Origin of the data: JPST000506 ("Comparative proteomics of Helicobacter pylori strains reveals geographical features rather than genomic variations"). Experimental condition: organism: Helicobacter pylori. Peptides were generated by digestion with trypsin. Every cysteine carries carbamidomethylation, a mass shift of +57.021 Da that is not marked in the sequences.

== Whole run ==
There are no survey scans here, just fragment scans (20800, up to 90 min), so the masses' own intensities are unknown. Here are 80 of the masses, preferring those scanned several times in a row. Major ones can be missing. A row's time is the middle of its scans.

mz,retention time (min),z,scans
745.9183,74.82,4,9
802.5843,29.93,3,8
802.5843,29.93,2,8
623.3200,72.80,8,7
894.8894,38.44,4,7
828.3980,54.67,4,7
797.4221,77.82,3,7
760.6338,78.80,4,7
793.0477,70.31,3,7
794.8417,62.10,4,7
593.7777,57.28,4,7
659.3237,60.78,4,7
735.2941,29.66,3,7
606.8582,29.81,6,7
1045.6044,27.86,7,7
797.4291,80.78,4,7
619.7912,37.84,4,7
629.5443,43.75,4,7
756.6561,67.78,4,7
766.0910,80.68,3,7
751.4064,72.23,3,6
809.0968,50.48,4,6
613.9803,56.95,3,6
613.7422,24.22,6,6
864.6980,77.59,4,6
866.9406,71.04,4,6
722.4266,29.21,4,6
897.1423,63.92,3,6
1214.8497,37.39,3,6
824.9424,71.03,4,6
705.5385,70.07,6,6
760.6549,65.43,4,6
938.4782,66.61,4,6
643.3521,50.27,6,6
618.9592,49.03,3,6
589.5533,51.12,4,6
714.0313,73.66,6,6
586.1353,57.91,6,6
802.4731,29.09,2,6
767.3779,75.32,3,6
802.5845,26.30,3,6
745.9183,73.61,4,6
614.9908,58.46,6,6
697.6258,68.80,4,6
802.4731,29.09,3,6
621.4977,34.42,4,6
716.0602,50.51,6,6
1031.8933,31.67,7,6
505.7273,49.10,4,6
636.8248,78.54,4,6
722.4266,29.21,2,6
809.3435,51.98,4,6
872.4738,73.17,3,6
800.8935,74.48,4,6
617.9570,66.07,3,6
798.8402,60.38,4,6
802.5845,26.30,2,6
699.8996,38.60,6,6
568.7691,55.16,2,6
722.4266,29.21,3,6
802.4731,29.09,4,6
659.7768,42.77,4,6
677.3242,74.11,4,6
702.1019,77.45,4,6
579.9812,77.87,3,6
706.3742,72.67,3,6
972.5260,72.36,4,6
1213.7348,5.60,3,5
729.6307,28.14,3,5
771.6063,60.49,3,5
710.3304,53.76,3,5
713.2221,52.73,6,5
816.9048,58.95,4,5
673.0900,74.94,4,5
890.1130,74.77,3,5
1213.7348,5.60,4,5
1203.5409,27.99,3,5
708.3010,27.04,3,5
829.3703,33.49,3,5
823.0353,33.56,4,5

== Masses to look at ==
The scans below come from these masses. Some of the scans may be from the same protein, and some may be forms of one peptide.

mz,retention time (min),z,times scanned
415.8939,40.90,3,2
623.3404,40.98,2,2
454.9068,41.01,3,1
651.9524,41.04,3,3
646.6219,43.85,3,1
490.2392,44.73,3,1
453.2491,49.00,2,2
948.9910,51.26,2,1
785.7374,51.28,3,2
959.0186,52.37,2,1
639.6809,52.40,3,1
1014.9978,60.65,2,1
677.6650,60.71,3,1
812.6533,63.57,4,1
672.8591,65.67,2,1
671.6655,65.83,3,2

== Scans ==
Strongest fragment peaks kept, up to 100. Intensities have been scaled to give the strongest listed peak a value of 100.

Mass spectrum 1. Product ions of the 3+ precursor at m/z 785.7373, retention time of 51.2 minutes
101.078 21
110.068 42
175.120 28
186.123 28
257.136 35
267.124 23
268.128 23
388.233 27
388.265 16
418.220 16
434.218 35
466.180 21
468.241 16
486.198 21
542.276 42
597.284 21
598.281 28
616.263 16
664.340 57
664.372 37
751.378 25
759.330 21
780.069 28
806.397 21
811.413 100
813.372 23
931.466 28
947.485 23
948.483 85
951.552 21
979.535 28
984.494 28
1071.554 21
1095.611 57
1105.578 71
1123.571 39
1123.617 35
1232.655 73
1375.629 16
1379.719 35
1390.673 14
Assigned peaks:
175.120 → y1
388.233 → y3
664.340 → y5
811.413 → y6
948.483 → y7
1071.554 → y18++
542.276 → b5
979.535 → b9
1123.571 → b11
984.494 → b17++
931.466 → y7-NH3
1105.578 → b11-H2O
1390.673 → b13-NH3
186.123 → a2
780.069 → precursor-NH3+++
What it could be:
  NVGDRPVQIGSHFHFFEVNR [90%]

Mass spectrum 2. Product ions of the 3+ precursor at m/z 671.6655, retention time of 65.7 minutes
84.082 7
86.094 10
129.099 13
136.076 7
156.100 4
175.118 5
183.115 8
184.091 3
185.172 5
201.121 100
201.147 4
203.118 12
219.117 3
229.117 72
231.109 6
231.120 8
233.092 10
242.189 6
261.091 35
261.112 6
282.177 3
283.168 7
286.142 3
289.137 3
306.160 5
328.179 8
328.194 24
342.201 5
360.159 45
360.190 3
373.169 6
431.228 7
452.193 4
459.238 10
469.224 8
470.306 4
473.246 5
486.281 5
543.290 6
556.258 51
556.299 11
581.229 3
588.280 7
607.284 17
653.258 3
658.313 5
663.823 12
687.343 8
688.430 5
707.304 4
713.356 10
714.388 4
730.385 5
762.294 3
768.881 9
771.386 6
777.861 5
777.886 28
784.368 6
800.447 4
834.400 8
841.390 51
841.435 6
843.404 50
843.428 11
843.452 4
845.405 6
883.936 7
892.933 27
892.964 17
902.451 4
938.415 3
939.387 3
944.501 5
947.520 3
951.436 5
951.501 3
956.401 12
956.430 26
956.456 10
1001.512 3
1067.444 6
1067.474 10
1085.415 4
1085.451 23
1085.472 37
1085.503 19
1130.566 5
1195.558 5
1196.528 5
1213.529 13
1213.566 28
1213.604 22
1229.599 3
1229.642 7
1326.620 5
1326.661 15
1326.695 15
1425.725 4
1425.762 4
Assigned peaks:
175.118 → y1
306.160 → y2
469.224 → y3
556.258 → y4
784.368 → y6
841.390 → y7
956.401 → y8
1085.451 → y9
1213.566 → y10
607.284 → y10++
1326.620 → y11
663.823 → y11++
1425.725 → y12
713.356 → y12++
777.886 → y13++
843.404 → y14++
892.933 → y15++
229.117 → b2
588.280 → b5
687.343 → b6
1229.599 → b11
289.137 → y2-NH3
452.193 → y3-NH3
938.415 → y8-H2O
939.387 → y8-NH3
1067.444 → y9-H2O
1195.558 → y10-H2O
1196.528 → y10-NH3
768.881 → y13-H2O++
834.400 → y14-H2O++
883.936 → y15-H2O++
845.405 → b15-H2O++
201.121 → a2
242.189 → int(IK)
261.091 → int(ME)
286.142 → int(DGI)
342.201 → int(EVI)
360.159 → int(VME)
473.246 → int(LVME)
84.082 → imm K-NH3
86.094 → imm L/I
136.076 → imm Y
What it could be:
  DLVMEVIKEDGIDSYMR [99%]

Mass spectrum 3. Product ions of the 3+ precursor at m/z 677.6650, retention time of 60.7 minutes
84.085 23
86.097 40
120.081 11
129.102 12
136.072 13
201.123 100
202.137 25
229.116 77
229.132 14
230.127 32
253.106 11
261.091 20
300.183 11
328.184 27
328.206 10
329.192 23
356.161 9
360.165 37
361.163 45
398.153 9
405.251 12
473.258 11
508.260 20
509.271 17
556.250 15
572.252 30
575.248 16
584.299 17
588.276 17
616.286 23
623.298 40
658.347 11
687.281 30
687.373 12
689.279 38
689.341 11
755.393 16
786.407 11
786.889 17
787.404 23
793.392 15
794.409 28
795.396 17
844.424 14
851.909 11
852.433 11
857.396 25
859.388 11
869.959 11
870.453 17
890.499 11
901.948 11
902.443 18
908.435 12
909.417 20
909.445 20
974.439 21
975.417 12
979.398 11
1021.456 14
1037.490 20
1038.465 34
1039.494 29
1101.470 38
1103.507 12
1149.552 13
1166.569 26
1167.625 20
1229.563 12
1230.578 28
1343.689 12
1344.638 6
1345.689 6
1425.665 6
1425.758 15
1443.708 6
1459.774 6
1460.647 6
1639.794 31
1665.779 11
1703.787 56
Assigned peaks:
572.252 → y4
687.281 → y5
857.396 → y7
1101.470 → y9
1229.563 → y10
229.116 → b2
328.184 → b3
588.276 → b5
793.392 → y7-CH4SO
201.123 → a2
86.097 → imm L/I
What it could be:
  DLVMEVIKEDGIDSYM[Oxidation]R selected as M+2 [99%]

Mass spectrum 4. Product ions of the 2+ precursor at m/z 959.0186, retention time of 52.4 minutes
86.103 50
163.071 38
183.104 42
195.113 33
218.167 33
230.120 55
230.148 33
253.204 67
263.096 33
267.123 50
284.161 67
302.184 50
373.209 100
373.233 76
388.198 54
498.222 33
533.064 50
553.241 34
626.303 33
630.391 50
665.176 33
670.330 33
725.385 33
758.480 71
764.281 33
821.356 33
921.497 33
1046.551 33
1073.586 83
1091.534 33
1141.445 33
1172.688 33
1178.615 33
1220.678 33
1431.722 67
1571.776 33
Assigned peaks:
630.391 → y6
1073.586 → y10
1431.722 → y14
373.209 → b4
284.161 → b3-H2O
670.330 → b7-H2O
What it could be:
  TSIAISDGVSVEQAEVLAK [60%]

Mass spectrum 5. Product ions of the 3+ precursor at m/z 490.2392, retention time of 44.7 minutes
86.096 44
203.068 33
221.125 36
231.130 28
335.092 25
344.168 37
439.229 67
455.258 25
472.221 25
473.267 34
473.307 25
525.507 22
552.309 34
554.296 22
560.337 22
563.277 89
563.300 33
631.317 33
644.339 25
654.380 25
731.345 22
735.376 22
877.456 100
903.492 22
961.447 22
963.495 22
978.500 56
Assigned peaks:
552.309 → y4
877.456 → y7
439.229 → y7++
978.500 → y8
203.068 → a2
86.096 → imm L/I
What it could be:
  DDIFTSTHIYEK [90%]

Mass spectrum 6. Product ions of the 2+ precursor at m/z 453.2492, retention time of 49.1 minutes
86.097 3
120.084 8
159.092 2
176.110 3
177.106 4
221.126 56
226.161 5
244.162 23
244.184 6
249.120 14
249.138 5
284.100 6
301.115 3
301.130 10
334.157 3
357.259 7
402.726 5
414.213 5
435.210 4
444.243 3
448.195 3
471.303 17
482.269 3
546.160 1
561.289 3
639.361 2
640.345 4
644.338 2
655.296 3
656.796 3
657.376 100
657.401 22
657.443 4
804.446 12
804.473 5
Assigned peaks:
244.162 → y2
471.303 → y4
657.376 → y5
804.446 → y6
402.726 → y6++
249.120 → b2
435.210 → b3
640.345 → y5-NH3
221.126 → a2
444.243 → precursor-H2O++
301.130 → int(WN)
334.157 → int(FW)
414.213 → int(WNL)
561.289 → int(FWNL)
86.097 → imm L/I
120.084 → imm F
159.092 → imm W
What it could be:
  TFWNLPK [95%]

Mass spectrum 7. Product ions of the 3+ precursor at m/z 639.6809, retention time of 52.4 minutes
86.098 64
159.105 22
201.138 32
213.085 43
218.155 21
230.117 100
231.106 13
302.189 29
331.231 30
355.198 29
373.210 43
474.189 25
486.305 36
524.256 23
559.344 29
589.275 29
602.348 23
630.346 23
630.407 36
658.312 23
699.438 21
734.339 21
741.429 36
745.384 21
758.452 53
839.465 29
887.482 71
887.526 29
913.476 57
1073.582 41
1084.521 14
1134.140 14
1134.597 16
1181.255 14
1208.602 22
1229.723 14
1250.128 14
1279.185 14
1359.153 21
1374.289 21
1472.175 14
Assigned peaks:
331.231 → y3
559.344 → y5
758.452 → y7
887.482 → y8
1073.582 → y10
373.210 → b4
745.384 → b8
355.198 → b4-H2O
913.476 → b10-H2O
86.098 → imm L/I
What it could be:
  TSIAISDGVSVEQAEVLAK [90%]

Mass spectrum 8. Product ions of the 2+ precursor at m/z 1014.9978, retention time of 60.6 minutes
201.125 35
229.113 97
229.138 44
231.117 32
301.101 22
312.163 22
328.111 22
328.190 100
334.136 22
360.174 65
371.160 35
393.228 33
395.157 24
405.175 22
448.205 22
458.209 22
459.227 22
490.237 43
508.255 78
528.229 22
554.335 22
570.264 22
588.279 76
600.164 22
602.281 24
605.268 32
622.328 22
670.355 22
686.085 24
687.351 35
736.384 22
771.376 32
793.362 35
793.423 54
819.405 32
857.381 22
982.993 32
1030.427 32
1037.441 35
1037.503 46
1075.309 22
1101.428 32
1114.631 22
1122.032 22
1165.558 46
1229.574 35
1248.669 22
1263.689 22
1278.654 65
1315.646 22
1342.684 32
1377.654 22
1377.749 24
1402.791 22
Against scan 2, the neutral mass is about 16.01 Da heavier. Shared peaks include scan 2's b5 and b6. Moved by the same mass: scan 2's y7 to 857.381.
Assigned peaks:
857.381 → y7
328.190 → b3
459.227 → b4
588.279 → b5
687.351 → b6
1342.684 → b12
508.255 → y4-CH4SO
1165.558 → y10-CH4SO
570.264 → b5-H2O
201.125 → a2
982.993 → precursor-CH4SO++
What it could be:
  DLVMEVIKEDGIDSYM[Oxidation]R [90%]

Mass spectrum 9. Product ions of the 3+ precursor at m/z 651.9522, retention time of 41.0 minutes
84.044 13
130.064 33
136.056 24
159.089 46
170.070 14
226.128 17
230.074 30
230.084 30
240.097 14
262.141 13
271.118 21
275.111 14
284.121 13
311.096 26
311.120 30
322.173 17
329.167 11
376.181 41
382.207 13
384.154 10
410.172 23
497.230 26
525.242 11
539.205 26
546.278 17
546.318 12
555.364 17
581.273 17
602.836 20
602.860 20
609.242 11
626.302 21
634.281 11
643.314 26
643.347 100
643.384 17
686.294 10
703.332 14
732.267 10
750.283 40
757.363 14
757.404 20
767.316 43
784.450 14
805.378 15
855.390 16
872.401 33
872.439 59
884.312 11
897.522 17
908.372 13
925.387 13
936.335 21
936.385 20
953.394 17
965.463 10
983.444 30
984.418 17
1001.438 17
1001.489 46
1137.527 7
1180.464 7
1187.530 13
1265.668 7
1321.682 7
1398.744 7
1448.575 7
Assigned peaks:
262.141 → y2
376.181 → y3
546.278 → y5
643.347 → y6
322.173 → y6++
872.401 → y8
1001.438 → y9
1187.530 → y10
410.172 → b3
767.316 → b6
953.394 → b7
626.302 → y6-NH3
855.390 → y8-NH3
983.444 → y9-H2O
984.418 → y9-NH3
750.283 → b6-NH3
925.387 → a7
382.207 → int(NPGI)
84.044 → imm E-H2O
159.089 → imm W
What it could be:
  YM[Oxidation]VENNWEDNPGINDK [99%]

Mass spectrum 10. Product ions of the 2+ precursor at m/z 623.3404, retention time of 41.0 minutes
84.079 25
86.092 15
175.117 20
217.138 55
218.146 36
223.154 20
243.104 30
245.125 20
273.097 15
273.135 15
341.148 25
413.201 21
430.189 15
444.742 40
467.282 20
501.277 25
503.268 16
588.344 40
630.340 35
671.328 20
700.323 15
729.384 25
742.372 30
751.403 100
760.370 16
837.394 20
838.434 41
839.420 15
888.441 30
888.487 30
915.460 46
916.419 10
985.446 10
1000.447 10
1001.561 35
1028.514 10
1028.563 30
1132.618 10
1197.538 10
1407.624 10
Assigned peaks:
218.146 → y2
588.344 → y6
751.403 → y7
888.441 → y8
444.742 → y8++
1001.561 → y9
501.277 → y9++
729.384 → b6
915.460 → b8
1028.514 → b9
217.138 → a2
What it could be:
  LMLHYAGELAK [99%]

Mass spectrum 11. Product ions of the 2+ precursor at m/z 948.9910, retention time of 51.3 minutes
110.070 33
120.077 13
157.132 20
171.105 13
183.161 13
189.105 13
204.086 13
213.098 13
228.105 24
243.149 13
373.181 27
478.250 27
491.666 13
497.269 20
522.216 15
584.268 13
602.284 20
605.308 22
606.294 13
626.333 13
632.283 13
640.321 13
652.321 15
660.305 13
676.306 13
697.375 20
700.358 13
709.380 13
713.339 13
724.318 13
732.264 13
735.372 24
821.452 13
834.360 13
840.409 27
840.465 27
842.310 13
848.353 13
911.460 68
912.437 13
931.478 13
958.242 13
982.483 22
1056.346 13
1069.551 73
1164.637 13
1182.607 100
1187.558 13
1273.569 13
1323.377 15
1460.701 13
Assigned peaks:
478.250 → y4
840.409 → y7
911.460 → y8
982.483 → y9
1182.607 → y11
602.284 → b7
735.372 → y6-H2O
584.268 → b7-H2O
What it could be:
  AAIGSDSIISAASFQETTK [90%]

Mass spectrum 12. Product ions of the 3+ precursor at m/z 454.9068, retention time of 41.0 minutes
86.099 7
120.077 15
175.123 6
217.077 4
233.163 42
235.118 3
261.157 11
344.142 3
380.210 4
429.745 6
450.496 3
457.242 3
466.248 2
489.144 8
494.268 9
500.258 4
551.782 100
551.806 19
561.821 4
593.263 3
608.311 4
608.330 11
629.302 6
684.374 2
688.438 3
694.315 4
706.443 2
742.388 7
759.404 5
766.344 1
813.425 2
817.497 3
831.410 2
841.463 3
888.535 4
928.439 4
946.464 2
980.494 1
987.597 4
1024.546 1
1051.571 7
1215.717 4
Assigned peaks:
759.404 → y6
380.210 → y6++
429.745 → y7++
494.268 → y8++
551.782 → y9++
608.311 → y10++
261.157 → b2
500.258 → y4-NH3
629.302 → y5-NH3
742.388 → y6-NH3
841.463 → y7-NH3
233.163 → a2
What it could be:
  FIDEVIEEGRR [99%]

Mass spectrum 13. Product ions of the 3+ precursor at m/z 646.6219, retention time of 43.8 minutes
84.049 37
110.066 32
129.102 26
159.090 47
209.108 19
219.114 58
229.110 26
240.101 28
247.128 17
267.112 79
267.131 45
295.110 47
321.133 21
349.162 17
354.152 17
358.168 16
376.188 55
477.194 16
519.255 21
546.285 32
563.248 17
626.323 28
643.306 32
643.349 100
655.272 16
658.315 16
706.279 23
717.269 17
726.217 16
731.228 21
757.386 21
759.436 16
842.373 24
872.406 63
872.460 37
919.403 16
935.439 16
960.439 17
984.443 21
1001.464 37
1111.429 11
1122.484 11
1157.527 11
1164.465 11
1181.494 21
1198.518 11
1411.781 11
Compared with scan 9, the neutral mass is about 15.99 Da lighter. Shared peaks include that scan's y3, y5, y6 and y8.
Assigned peaks:
376.188 → y3
546.285 → y5
643.349 → y6
757.386 → y7
872.406 → y8
1001.464 → y9
295.110 → b2
129.102 → y1-H2O
358.168 → y3-H2O
626.323 → y6-NH3
984.443 → y9-NH3
267.112 → a2
159.090 → imm W
What it could be:
  YMVENNWEDNPGINDK [90%]

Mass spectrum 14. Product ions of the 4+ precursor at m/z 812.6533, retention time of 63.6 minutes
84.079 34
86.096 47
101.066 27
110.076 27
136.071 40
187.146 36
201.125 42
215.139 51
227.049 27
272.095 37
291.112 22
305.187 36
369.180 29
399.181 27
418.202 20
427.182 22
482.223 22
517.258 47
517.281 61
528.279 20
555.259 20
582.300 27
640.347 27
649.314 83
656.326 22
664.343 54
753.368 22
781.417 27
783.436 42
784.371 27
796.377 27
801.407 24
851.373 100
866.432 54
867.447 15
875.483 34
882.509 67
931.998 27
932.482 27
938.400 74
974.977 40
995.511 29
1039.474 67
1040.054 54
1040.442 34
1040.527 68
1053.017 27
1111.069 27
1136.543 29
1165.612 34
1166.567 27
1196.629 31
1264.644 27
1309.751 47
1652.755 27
Assigned peaks:
305.187 → y3
517.258 → y5
664.343 → y6
866.432 → y8
1264.644 → y12
974.977 → y18++
1053.017 → y20++
215.139 → b2
187.146 → a2
86.096 → imm L/I
110.076 → imm H
What it could be:
  TLLKPNDVM[Oxidation]DGVASM[Oxidation]IHEVGIEAMFPDGTK [60%]

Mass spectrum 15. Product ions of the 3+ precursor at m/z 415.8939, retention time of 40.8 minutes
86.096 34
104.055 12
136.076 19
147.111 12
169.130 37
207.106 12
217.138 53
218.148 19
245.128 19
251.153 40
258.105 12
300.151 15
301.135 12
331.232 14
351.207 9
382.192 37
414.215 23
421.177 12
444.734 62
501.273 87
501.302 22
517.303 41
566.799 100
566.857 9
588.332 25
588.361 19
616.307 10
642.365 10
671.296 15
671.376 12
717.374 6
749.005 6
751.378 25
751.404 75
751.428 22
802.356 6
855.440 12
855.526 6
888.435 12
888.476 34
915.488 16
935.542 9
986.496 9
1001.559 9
The same neutral mass as scan 10, in a different charge state and at about the same time. The peaks in common include scan 10's y2, y6, y7, y8++, y9 and y9++.
Assigned peaks:
147.111 → y1
218.148 → y2
331.232 → y3
517.303 → y5
588.332 → y6
751.404 → y7
444.734 → y8++
1001.559 → y9
501.273 → y9++
566.799 → y10++
245.128 → b2
217.138 → a2
258.105 → int(AGE)
382.192 → int(MLH)
414.215 → int(LHY)
86.096 → imm L/I
104.055 → imm M
136.076 → imm Y
What it could be:
  LMLHYAGELAK [99%]

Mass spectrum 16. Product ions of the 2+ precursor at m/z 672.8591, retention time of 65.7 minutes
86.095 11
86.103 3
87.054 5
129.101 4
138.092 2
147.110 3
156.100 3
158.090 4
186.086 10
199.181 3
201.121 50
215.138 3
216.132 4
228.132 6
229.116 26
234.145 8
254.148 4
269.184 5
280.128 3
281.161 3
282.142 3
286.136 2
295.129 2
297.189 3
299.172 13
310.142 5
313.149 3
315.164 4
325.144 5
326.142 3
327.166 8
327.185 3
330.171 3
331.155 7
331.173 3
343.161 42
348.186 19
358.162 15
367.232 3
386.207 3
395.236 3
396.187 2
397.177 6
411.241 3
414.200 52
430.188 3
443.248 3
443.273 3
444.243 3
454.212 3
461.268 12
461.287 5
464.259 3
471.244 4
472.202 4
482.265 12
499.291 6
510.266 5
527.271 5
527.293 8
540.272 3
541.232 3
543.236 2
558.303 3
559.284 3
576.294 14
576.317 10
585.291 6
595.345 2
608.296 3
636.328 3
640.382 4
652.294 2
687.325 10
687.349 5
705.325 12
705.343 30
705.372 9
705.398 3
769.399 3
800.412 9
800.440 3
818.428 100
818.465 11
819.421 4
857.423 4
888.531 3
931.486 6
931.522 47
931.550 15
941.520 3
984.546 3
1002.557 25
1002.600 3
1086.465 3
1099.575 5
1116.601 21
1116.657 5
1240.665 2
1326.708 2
Assigned peaks:
147.110 → y1
234.145 → y2
348.186 → y3
461.268 → y4
576.294 → y5
705.343 → y6
818.428 → y7
931.522 → y8
1002.557 → y9
1116.601 → y10
229.116 → b2
343.161 → b3
414.200 → b4
769.399 → b7
129.101 → y1-H2O
216.132 → y2-H2O
330.171 → y3-H2O
331.155 → y3-NH3
444.243 → y4-NH3
687.325 → y6-H2O
800.412 → y7-H2O
984.546 → y9-H2O
1099.575 → y10-NH3
325.144 → b3-H2O
396.187 → b4-H2O
397.177 → b4-NH3
201.121 → a2
315.164 → a3
186.086 → int(NA)
228.132 → int(LN)
299.172 → int(LNA)
358.162 → int(LED)
471.244 → int(ILED)
472.202 → int(EDLN)
86.095 → imm L/I
87.054 → imm N
What it could be:
  DLNAILEDLNSK [99%]

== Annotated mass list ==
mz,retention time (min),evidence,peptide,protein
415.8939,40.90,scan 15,LMLHYAGELAK,ureA
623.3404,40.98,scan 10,LMLHYAGELAK,ureA
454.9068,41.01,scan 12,FIDEVIEEGRR,Acetone carboxylase subunit alpha (A0A293S2I2)
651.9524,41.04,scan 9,YM[Oxidation]VENNWEDNPGINDK,Acetone carboxylase subunit alpha (A0A293S2I2)
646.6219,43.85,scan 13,YMVENNWEDNPGINDK,Acetone carboxylase subunit alpha (A0A293S2I2)
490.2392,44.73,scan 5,DDIFTSTHIYEK,rpoBC
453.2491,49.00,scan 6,TFWNLPK,Acetone carboxylase subunit alpha (A0A293S2I2)
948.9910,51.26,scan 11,AAIGSDSIISAASFQETTK,rpoBC
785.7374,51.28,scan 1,NVGDRPVQIGSHFHFFEVNR,ureA
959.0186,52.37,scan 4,TSIAISDGVSVEQAEVLAK (uncertain),"a variant or close relative of rpoBC, if the peptide is right"
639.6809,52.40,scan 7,TSIAISDGVSVEQAEVLAK,a variant or close relative of rpoBC
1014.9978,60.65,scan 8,DLVMEVIKEDGIDSYM[Oxidation]R,Acetone carboxylase subunit alpha (A0A293S2I2)
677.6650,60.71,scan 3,DLVMEVIKEDGIDSYM[Oxidation]R selected as M+2,Acetone carboxylase subunit alpha (A0A293S2I2)
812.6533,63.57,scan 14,TLLKPNDVM[Oxidation]DGVASM[Oxidation]IHEVGIEAMFPDGTK (uncertain),"a variant or close relative of ureA, if the peptide is right"
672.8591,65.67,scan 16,DLNAILEDLNSK,Acetone carboxylase subunit alpha (A0A293S2I2)
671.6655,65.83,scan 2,DLVMEVIKEDGIDSYMR,Acetone carboxylase subunit alpha (A0A293S2I2)

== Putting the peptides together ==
- Scans 1, 10 and 15: 2 peptides of Urease subunit alpha (ureA, P14916). These scans cover residues 11-21 and 133-152 of its 238 residues. Scan 14 may belong here too.
- Scans 2, 3, 6, 8, 9, 12, 13 and 16: 5 peptides of Acetone carboxylase subunit alpha (B0X64_08135, A0A293S2I2). These scans cover residues 108-123, 233-260, 623-634 and 722-728 of its 765 residues.
- Scans 5, 7 and 11: 3 peptides of Bifunctional DNA-directed RNA polymerase subunit beta-beta' (rpoBC, O25806) or of its close relatives. Scan 4 may belong here too.